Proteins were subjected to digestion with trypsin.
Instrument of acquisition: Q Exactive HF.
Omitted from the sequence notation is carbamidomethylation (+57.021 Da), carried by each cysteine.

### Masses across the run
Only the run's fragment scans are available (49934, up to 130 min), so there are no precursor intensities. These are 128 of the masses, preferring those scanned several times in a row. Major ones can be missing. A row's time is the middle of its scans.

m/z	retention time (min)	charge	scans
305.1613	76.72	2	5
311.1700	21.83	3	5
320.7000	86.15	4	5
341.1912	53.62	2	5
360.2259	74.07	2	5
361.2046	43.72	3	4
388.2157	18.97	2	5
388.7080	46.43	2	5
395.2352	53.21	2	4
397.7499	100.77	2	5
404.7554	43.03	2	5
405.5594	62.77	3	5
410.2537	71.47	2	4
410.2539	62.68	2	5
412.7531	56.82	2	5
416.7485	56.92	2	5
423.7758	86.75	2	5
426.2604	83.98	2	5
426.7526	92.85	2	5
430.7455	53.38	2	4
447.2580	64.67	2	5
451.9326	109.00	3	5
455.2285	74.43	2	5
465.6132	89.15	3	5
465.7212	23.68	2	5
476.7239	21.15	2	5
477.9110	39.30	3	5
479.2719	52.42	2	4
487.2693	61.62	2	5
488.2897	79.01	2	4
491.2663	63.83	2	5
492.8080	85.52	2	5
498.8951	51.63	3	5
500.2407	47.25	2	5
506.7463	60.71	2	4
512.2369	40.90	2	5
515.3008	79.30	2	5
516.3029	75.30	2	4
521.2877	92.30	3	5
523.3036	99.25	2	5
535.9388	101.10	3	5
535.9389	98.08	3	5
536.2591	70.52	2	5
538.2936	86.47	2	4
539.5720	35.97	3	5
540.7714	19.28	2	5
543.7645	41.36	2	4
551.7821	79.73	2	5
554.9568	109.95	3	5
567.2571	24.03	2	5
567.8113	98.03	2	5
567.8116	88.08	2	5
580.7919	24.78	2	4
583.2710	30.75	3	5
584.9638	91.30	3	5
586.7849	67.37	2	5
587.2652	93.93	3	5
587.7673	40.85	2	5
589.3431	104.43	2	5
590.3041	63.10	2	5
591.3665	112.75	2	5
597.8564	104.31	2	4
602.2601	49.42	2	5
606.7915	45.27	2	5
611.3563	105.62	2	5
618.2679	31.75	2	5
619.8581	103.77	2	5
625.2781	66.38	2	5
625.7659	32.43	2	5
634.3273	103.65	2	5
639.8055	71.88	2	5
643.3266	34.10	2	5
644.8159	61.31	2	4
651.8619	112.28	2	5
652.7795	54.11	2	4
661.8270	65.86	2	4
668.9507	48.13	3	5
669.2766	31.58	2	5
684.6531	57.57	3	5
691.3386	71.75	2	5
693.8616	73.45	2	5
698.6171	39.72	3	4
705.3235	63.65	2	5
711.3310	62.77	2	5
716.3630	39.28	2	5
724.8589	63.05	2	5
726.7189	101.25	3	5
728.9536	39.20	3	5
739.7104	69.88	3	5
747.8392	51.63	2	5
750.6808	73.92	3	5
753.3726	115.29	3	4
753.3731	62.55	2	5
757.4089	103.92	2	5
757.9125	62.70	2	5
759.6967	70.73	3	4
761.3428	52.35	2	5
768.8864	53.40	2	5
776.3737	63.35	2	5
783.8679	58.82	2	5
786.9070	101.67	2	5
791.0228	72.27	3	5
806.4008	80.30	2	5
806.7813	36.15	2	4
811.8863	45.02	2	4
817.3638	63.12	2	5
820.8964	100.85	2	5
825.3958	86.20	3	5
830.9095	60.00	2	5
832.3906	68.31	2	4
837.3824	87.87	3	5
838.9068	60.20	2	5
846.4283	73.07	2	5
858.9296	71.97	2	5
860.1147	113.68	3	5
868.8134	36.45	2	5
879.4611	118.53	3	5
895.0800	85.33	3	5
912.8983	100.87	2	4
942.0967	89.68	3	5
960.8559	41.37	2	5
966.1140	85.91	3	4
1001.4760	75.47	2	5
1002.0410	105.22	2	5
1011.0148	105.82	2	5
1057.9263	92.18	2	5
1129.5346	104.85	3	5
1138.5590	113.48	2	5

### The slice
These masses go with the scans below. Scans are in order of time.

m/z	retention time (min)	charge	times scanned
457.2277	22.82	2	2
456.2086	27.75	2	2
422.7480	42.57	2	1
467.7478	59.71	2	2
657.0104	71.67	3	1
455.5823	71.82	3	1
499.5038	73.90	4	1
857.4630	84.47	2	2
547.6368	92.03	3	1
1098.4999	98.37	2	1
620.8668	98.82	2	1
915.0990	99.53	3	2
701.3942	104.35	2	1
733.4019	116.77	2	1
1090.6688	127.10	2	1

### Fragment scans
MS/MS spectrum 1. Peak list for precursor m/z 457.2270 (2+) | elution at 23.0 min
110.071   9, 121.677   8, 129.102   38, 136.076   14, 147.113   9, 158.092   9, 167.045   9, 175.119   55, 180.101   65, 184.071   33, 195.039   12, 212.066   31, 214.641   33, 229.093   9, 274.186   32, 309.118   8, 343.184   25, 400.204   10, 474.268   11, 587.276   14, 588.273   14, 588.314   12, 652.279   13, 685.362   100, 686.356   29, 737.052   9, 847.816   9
Interpretation: NNPNAEVR [high, 95%]
Labelled peaks: 158.092 y1-NH3, 175.119 y1, 212.066 b2-NH3, 229.093 b2, 274.186 y2, 309.118 b3-NH3, 343.184 y6++, 400.204 y7++, 474.268 y4, 588.314 y5, 685.362 y6

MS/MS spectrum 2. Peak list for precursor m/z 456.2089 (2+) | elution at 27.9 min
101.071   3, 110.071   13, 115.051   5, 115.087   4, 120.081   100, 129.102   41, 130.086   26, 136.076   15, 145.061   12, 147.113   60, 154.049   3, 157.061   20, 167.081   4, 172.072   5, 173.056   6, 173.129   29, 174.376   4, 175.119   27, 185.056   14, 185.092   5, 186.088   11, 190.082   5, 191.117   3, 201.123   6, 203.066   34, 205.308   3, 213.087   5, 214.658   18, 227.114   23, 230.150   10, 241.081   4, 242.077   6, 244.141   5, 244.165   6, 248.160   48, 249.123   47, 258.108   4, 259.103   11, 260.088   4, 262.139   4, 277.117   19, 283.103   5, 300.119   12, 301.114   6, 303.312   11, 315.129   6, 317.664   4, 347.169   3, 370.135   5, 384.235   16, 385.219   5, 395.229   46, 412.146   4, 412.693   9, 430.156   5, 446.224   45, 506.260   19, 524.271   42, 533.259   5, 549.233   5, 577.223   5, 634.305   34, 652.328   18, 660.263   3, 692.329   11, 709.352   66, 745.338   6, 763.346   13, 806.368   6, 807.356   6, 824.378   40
Interpretation: SN(+0.98)GQEFTK [very high, 99%]
Labelled peaks: 101.071 imm. Q, 120.081 imm. F, 129.102 y1-H2O, 130.086 y1-NH3, 145.061 int N(+0.98)G-CO, 147.113 y1, 173.056 int N(+0.98)G, 185.056 b2-H2O, 186.088 int GQ, 203.066 b2, 230.150 y2-H2O, 242.077 b3-H2O, 248.160 y2, 249.123 int FT, 258.108 int QE, 260.088 b3, 277.117 int EF, 301.114 int N(+0.98)GQ, 315.129 int GQE, 317.664 y5-H2O++, 370.135 b4-H2O, 395.229 y3, 412.693 y7++, 430.156 int N(+0.98)GQE, 506.260 y4-H2O, 524.271 y4, 652.328 y5, 692.329 y6-NH3, 709.352 y6, 806.368 y7-H2O, 807.356 y7-NH3, 824.378 y7

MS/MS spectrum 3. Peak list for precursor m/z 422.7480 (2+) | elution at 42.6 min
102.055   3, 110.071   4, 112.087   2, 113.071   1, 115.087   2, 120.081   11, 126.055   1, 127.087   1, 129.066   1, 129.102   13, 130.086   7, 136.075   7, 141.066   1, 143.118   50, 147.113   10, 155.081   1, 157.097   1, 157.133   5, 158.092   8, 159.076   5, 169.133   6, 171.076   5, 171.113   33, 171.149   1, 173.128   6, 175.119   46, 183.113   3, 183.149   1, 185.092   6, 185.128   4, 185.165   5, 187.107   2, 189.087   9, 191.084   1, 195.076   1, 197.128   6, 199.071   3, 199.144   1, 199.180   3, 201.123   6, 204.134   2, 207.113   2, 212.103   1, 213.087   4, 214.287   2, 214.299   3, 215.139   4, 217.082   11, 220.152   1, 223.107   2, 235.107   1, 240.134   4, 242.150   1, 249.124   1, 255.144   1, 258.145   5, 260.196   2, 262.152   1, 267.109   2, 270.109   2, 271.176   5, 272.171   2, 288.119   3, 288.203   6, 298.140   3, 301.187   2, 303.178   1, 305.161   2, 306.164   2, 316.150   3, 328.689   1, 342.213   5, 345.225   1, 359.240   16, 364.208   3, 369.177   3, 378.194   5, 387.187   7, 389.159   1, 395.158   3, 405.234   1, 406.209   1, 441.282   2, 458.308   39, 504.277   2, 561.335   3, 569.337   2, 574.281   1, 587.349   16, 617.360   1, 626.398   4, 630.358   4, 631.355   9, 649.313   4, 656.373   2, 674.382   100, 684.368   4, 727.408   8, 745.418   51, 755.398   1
Interpretation: VASEVALR [very high, 99%]
Labelled peaks: 102.055 imm. E, 112.087 imm. R-NH3, 141.066 int AS-H2O, 143.118 a2, 157.133 int AL-CO, 158.092 y1-NH3, 159.076 int AS, 171.113 b2, 175.119 y1, 185.128 int AL, 189.087 int SE-CO, 199.071 int SE-H2O, 217.082 int SE, 240.134 b3-H2O, 258.145 b3, 270.109 int ASE-H2O, 271.176 y2-NH3, 288.119 int ASE, 288.203 y2, 298.140 int SEV-H2O, 316.150 int SEV, 328.689 y6-H2O++, 342.213 y3-NH3, 359.240 y3, 364.208 y7-H2O++, 369.177 b4-H2O, 387.187 b4, 441.282 y4-NH3, 458.308 y4, 569.337 y5-H2O, 587.349 y5, 656.373 y6-H2O, 674.382 y6, 727.408 y7-H2O, 745.418 y7

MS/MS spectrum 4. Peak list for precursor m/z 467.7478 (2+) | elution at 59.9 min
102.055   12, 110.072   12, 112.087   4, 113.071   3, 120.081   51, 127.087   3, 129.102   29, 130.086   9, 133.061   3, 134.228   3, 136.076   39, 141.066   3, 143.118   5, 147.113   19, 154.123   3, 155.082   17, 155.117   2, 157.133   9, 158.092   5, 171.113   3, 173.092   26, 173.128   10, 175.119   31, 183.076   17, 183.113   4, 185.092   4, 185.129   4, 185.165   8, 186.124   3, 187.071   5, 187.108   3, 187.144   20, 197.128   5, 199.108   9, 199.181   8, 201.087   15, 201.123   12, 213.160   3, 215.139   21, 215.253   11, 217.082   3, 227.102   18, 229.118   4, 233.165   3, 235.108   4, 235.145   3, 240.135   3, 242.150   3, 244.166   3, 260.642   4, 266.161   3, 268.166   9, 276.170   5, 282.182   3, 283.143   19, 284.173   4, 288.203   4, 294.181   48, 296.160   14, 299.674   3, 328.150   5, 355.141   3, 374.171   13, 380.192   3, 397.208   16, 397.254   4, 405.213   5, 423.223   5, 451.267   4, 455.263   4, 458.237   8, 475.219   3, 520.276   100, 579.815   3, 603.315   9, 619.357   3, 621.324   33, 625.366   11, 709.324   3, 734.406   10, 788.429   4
Interpretation: EALTPEFK [very high, 99%]
Labelled peaks: 102.055 a1, 120.081 imm. F, 129.102 y1-H2O, 130.086 y1-NH3, 147.113 y1, 157.133 int AL-CO, 171.113 int TP-CO, 173.092 a2, 183.076 b2-H2O, 185.129 int AL, 187.144 int LT-CO, 197.128 int LT-H2O, 199.108 int TP, 201.087 b2, 215.139 int LT, 227.102 int PE, 260.642 y4++, 276.170 y2-H2O, 294.181 y2, 296.160 b3-H2O, 328.150 int TPE, 374.171 int PEF, 397.208 b4-H2O, 405.213 y3-H2O, 423.223 y3, 475.219 int TPEF, 520.276 y4, 603.315 y5-H2O, 621.324 y5, 734.406 y6

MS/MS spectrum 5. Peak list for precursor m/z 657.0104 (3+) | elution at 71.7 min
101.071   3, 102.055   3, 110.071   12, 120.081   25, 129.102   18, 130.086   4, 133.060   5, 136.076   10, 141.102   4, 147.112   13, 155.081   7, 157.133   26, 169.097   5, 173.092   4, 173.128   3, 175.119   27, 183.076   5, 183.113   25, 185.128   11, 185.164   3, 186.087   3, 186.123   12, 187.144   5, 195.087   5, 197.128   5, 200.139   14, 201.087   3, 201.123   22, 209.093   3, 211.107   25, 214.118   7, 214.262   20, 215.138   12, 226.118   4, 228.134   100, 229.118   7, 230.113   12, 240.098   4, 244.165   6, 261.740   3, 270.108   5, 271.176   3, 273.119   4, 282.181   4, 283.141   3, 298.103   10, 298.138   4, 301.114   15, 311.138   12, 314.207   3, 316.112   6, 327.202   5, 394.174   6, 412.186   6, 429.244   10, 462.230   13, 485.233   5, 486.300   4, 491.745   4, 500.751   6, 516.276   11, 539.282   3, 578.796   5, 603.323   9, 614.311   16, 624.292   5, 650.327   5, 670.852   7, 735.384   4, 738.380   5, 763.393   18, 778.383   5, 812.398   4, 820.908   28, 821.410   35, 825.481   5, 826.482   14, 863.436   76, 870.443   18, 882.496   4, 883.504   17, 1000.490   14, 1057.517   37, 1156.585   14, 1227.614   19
Interpretation: LNVN(+0.98)GGAIAVGHPYGVSGQR via the M+2 peak [high, 90%]
Labelled peaks: 101.071 imm. Q, 110.071 imm. H, 136.076 imm. Y, 157.133 int AI-CO, 175.119 y1, 185.128 int AI, 186.087 int GQ, 186.123 int NV-CO, 195.087 int GH, 200.139 a2, 211.107 b2-NH3, 214.118 int NV, 228.134 b2, 273.119 int SGQ, 301.114 int N(+0.98)GGA, 327.202 b3, 491.745 y9-H2O++, 500.751 y9++, 578.796 y11++, 603.323 y6, 614.311 y12++, 670.852 y13++, 763.393 y16++, 812.398 y17-NH3++, 820.908 y17++, 821.410 y17++ M+1, 863.436 y8, 870.443 y18++, 1000.490 y9, 1057.517 y10, 1156.585 y11, 1227.614 y12

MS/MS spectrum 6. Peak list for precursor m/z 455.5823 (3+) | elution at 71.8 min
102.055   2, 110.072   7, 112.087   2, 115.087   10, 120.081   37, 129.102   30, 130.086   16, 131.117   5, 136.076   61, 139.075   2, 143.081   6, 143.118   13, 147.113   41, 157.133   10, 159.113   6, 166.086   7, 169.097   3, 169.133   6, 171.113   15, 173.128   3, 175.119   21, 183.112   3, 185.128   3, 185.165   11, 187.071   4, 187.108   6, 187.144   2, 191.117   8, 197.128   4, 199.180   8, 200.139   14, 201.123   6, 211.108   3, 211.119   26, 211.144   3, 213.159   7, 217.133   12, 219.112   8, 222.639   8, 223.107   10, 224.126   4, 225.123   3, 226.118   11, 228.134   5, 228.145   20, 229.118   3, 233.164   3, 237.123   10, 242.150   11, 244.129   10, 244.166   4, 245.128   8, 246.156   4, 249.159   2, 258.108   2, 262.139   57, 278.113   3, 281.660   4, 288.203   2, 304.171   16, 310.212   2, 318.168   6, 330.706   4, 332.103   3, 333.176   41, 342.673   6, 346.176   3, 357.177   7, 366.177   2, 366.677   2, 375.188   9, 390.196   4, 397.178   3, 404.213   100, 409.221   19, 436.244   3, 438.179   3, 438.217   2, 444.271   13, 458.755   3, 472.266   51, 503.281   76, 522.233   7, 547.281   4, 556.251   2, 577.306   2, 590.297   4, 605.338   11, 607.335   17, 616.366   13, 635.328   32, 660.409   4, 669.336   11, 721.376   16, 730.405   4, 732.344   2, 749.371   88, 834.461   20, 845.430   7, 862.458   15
Interpretation: ARPFYNIVAADK [very high, 99%]
Labelled peaks: 112.087 imm. R-NH3, 115.087 int AA-CO, 120.081 imm. F, 129.102 y1-H2O, 130.086 y1-NH3, 136.076 imm. Y, 143.081 int AA, 143.118 int VA-CO, 147.113 y1, 171.113 int VA, 185.165 int IV-CO, 187.071 int AD, 200.139 int NI-CO, 211.119 b2-NH3, 213.159 int IV, 217.133 int PF-CO, 228.134 int NI, 228.145 b2, 242.150 int VAA, 244.129 y2-H2O, 245.128 int PF, 258.108 int AAD, 262.139 y2, 278.113 int YN, 318.168 b5++, 333.176 y3, 357.177 int VAAD, 366.677 b6-NH3++, 375.188 b6++, 404.213 y4, 444.271 a4, 472.266 b4, 503.281 y5, 522.233 int PFYN, 607.335 a5, 616.366 y6, 635.328 b5, 721.376 a6, 730.405 y7, 732.344 b6-NH3, 749.371 b6, 834.461 a7, 845.430 b7-NH3, 862.458 b7

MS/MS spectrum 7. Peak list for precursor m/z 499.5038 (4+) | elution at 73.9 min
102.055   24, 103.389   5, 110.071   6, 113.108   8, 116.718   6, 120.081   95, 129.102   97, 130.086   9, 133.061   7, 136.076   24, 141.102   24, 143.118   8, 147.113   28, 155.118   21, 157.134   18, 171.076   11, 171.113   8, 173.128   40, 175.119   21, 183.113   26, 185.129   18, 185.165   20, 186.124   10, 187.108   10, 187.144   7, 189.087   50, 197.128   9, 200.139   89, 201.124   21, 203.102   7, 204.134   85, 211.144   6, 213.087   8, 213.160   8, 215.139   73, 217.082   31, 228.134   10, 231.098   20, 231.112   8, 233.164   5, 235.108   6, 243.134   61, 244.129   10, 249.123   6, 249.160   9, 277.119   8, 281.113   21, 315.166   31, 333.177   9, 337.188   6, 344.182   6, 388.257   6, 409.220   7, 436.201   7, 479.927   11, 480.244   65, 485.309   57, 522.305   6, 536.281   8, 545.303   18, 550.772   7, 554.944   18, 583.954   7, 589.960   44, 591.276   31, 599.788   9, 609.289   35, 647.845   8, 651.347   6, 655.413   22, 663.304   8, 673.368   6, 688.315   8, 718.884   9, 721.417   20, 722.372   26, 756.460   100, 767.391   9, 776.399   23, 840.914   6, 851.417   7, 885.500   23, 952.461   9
Interpretation: NLSQDDKLQTELEFEGK via the M+1 peak [high, 85%]
Labelled peaks: 102.055 imm. E, 120.081 imm. F, 129.102 y1-H2O, 130.086 y1-NH3, 147.113 y1, 186.124 y2-H2O, 187.108 y2-NH3, 200.139 a2, 204.134 y2, 228.134 b2, 315.166 b3, 333.177 y3, 344.182 int TEL, 480.244 y4, 591.276 y5-H2O, 609.289 y5, 722.372 y6, 851.417 y7, 952.461 y8

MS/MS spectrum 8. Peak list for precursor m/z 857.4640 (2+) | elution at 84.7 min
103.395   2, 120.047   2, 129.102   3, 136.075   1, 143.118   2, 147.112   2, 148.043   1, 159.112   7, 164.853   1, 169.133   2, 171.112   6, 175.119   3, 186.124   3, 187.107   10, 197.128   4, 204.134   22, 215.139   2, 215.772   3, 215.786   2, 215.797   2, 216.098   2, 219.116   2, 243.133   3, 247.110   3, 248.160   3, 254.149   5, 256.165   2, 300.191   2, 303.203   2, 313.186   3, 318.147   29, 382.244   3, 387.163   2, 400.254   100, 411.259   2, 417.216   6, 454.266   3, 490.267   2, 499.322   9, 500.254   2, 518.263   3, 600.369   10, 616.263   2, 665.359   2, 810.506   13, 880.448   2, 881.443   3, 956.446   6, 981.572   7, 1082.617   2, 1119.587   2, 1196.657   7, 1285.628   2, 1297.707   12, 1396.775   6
Interpretation: GLM(+15.99)VTNTGNPITVPVGK [very high, 99%]
Labelled peaks: 129.102 y1-H2O, 143.118 a2, 147.112 y1, 169.133 int VP-CO, 171.112 b2, 186.124 y2-H2O, 187.107 y2-NH3, 197.128 int VP, 204.134 y2, 215.139 int IT, 216.098 int TN, 219.116 int M(+15.99)V-CO, 247.110 int M(+15.99)V, 254.149 b3-CH4SO, 303.203 y3, 318.147 b3, 382.244 y4-H2O, 387.163 int NTGN, 400.254 y4, 411.259 int PITV, 417.216 b4, 454.266 y9-NH3++, 490.267 a5, 499.322 y5, 500.254 b5-H2O, 518.263 b5, 600.369 y6, 810.506 y8, 981.572 y10, 1082.617 y11, 1196.657 y12, 1297.707 y13, 1396.775 y14

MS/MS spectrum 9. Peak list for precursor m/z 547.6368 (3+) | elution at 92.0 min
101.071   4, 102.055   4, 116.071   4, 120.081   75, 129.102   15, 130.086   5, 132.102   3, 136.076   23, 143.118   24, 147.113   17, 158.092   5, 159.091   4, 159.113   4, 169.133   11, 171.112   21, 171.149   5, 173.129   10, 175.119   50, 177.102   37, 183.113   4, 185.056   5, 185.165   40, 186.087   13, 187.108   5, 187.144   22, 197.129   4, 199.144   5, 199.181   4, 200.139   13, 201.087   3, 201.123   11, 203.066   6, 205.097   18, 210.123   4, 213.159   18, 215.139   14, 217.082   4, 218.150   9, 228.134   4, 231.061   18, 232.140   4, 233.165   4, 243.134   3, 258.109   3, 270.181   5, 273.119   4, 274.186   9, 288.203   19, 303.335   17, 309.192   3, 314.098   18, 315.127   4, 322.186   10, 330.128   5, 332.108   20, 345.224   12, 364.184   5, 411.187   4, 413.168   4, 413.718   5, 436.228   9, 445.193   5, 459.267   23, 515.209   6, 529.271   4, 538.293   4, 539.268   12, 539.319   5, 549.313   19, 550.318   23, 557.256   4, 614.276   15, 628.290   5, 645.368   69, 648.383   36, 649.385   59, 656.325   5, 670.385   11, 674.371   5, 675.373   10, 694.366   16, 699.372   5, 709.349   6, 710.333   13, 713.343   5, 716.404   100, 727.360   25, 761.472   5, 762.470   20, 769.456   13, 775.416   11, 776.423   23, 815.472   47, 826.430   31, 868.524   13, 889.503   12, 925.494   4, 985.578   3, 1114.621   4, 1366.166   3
Interpretation: VIGQEEAVVAVSNAVR [very high, 99%]
Labelled peaks: 101.071 imm. Q, 102.055 imm. E, 158.092 y1-NH3, 175.119 y1, 185.165 a2, 213.159 b2, 270.181 b3, 273.119 int SNA, 274.186 y2, 315.127 int GQE, 330.128 int EEA, 345.224 y3, 459.267 y4, 529.271 y5-NH3, 645.368 y6, 656.325 b6, 699.372 y7-NH3, 709.349 b7-H2O, 710.333 b7-NH3, 716.404 y7, 727.360 b7, 815.472 y8, 826.430 b8, 925.494 b9, 985.578 y10, 1114.621 y11

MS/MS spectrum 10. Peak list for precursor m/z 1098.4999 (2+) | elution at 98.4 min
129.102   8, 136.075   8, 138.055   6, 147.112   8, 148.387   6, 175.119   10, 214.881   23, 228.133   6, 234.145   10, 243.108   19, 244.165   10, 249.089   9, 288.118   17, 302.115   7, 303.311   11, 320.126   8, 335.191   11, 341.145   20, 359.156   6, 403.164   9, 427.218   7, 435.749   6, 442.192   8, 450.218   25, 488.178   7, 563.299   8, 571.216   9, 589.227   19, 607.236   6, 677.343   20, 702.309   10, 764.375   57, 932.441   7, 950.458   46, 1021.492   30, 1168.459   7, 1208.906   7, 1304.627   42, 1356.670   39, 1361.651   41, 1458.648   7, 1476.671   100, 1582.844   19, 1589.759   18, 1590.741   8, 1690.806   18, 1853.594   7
Interpretation: GETAM(+15.99)TIN(+0.98)GPWAWSNIDTSK [very high, 99%]
Labelled peaks: 129.102 y1-H2O, 147.112 y1, 228.133 int NI, 234.145 y2, 249.089 int M(+15.99)T, 288.118 b3, 302.115 int TAM(+15.99)-H2O, 320.126 int TAM(+15.99), 335.191 y3, 341.145 b4-H2O, 359.156 b4, 442.192 b5-CH4SO, 450.218 y4, 488.178 b5-H2O, 563.299 y5, 589.227 b6-H2O, 607.236 b6, 677.343 y6, 702.309 b7-H2O, 764.375 y7, 932.441 y8-H2O, 950.458 y8, 1021.492 y9, 1304.627 y11, 1361.651 y12, 1458.648 y13-H2O, 1476.671 y13, 1589.759 y14, 1690.806 y15

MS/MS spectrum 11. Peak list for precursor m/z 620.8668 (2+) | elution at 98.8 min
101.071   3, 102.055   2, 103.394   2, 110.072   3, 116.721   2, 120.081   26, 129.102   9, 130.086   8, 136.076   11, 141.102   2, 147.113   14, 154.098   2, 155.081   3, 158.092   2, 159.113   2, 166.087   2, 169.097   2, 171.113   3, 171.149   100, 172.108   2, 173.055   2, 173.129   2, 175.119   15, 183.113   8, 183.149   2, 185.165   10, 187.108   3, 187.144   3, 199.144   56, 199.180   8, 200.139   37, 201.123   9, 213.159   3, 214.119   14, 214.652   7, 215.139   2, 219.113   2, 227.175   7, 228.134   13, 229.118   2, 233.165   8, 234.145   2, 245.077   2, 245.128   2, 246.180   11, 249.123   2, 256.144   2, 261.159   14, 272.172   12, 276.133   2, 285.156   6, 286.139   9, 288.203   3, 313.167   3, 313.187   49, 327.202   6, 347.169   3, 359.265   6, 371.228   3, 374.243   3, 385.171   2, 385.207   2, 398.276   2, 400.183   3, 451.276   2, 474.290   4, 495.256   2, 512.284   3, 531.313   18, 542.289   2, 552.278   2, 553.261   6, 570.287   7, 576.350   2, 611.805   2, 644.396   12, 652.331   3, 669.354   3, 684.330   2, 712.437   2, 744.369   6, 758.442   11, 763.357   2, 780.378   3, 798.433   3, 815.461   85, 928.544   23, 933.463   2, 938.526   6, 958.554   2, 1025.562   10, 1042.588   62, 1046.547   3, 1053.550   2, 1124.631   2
Interpretation: VVNLGNLGDIVK [very high, 99%]
Labelled peaks: 129.102 y1-H2O, 130.086 y1-NH3, 147.113 y1, 171.113 int LG, 171.149 a2, 173.055 int GD, 185.165 int IV-CO, 199.144 b2, 200.139 int NL-CO, 201.123 int DI-CO, 213.159 int IV, 214.119 int VN, 228.134 int NL, 229.118 int DI, 246.180 y2, 285.156 int NLG, 286.139 int LGD, 313.187 b3, 327.202 int VNL, 359.265 y3, 385.207 int GDIV, 400.183 int NLGD, 474.290 y4, 531.313 y5, 644.396 y6, 758.442 y7, 798.433 y8-NH3, 815.461 y8, 928.544 y9, 1025.562 y10-NH3, 1042.588 y10, 1124.631 y11-NH3

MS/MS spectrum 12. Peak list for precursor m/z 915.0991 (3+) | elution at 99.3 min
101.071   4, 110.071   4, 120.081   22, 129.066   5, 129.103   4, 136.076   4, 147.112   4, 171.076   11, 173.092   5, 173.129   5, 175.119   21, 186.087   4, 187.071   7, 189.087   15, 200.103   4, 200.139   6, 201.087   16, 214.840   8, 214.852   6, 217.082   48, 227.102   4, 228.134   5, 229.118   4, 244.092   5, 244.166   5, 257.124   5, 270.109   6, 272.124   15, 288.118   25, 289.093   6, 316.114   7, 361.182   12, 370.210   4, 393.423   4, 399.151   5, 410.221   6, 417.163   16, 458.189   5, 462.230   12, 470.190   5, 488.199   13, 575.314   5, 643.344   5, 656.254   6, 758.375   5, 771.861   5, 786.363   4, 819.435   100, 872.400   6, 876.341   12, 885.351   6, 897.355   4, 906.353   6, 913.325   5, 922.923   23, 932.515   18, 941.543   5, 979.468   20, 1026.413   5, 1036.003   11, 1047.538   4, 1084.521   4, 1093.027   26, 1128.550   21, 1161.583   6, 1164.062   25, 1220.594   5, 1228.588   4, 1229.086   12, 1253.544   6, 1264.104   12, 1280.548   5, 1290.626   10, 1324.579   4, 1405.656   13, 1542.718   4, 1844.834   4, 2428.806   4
Interpretation: TDAEAANLITSNHDENDIPFLTGER [very high, 99%]
Labelled peaks: 110.071 imm. H, 120.081 imm. F, 173.092 int AE-CO, 175.119 y1, 186.087 int AN, 187.071 int DA, 189.087 a2, 200.139 int NL-CO, 201.087 int AE, 217.082 b2, 228.134 int NL, 229.118 int DI, 244.092 int EN, 257.124 int AAN, 270.109 b3-H2O, 272.124 int AEA, 288.118 b3, 316.114 int DAE, 361.182 y3, 370.210 int AANL, 399.151 b4-H2O, 410.221 y7++, 417.163 b4, 462.230 y4, 470.190 b5-H2O, 488.199 b5, 575.314 y5, 656.254 b7-NH3, 771.861 y13++, 786.363 b8, 819.435 y7, 872.400 y15++, 922.923 y16++, 932.515 y8, 979.468 y17++, 1036.003 y18++, 1047.538 y9, 1084.521 y19-NH3++, 1093.027 y19++, 1128.550 y20++, 1161.583 y10, 1164.062 y21++, 1228.588 y22++, 1229.086 y22++ M+1, 1264.104 y23++, 1290.626 y11, 1405.656 y12, 1542.718 y13, 1844.834 y16

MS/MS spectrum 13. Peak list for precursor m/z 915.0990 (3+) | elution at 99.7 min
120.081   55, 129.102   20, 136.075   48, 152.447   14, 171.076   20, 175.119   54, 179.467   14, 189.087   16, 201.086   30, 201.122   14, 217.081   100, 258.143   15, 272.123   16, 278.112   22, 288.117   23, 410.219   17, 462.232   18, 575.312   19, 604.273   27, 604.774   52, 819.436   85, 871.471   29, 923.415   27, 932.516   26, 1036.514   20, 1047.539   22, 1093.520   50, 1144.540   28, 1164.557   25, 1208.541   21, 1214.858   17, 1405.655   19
The same precursor as scan 12 and at about the same time. Shared peaks include scan 12's y1, y4, y5, y7, y7++, y8, y9 and y12.
Interpretation: TDAEAANLITSNHDENDIPFLTGER [high, 90%]
Labelled peaks: 120.081 imm. F, 175.119 y1, 189.087 a2, 201.086 int AE, 217.081 b2, 272.123 int AEA, 288.117 b3, 410.219 y7++, 462.232 y4, 575.312 y5, 819.436 y7, 932.516 y8, 1047.539 y9, 1405.655 y12

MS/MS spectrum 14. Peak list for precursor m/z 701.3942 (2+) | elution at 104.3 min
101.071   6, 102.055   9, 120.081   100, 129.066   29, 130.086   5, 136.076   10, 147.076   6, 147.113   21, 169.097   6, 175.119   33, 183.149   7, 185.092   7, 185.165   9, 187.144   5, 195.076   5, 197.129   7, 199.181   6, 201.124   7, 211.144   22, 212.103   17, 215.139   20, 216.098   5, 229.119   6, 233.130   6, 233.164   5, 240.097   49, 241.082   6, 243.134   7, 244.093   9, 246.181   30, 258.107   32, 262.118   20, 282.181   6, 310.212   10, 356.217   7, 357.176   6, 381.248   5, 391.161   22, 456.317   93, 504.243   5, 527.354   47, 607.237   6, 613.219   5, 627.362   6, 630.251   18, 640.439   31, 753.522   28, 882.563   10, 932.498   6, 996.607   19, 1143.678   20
Interpretation: no peptide assigned

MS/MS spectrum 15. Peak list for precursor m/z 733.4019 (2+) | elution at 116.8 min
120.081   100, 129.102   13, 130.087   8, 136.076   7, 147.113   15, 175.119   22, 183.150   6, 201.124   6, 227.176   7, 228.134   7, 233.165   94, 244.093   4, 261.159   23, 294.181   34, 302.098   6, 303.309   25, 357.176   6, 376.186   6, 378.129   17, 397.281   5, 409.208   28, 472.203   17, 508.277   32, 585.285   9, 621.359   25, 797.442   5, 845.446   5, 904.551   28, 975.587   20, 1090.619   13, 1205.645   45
Interpretation: LFDDAGLILVDFK [low, 50%]; else LFDDAGLLLVDFK [low, 50%]
I/L variants: identical fragment masses.
Labelled peaks under the best match: 120.081 imm. F, 129.102 y1-H2O, 130.087 y1-NH3, 147.113 y1, 227.176 int LI, 233.165 a2, 244.093 int DAG, 261.159 b2, 294.181 y2, 302.098 int DDA, 357.176 int DAGL, 376.186 b3, 378.129 int FDD, 397.281 int GLIL, 409.208 y3, 508.277 y4, 621.359 y5, 845.446 b8, 904.551 y8, 975.587 y9, 1090.619 y10, 1205.645 y11

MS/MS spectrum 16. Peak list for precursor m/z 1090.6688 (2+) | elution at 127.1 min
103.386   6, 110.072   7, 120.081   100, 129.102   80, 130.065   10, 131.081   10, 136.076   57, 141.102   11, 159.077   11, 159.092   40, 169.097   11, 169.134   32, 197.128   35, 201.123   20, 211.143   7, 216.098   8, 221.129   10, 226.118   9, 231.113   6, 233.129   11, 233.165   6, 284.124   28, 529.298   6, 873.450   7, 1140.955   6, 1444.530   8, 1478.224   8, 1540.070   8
Interpretation: no reliable match

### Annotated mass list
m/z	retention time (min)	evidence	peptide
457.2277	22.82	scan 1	NNPNAEVR
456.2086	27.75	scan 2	SN(+0.98)GQEFTK
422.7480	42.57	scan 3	VASEVALR
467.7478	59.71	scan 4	EALTPEFK
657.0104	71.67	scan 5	LNVN(+0.98)GGAIAVGHPYGVSGQR via the M+2 peak
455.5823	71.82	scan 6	ARPFYNIVAADK
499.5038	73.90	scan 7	NLSQDDKLQTELEFEGK via the M+1 peak
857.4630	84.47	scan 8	GLM(+15.99)VTNTGNPITVPVGK
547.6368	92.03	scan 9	VIGQEEAVVAVSNAVR
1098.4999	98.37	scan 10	GETAM(+15.99)TIN(+0.98)GPWAWSNIDTSK
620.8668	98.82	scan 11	VVNLGNLGDIVK
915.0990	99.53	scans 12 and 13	TDAEAANLITSNHDENDIPFLTGER
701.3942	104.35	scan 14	unknown
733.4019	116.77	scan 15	LFDDAGLILVDFK (I or L uncertain)
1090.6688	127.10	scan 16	unknown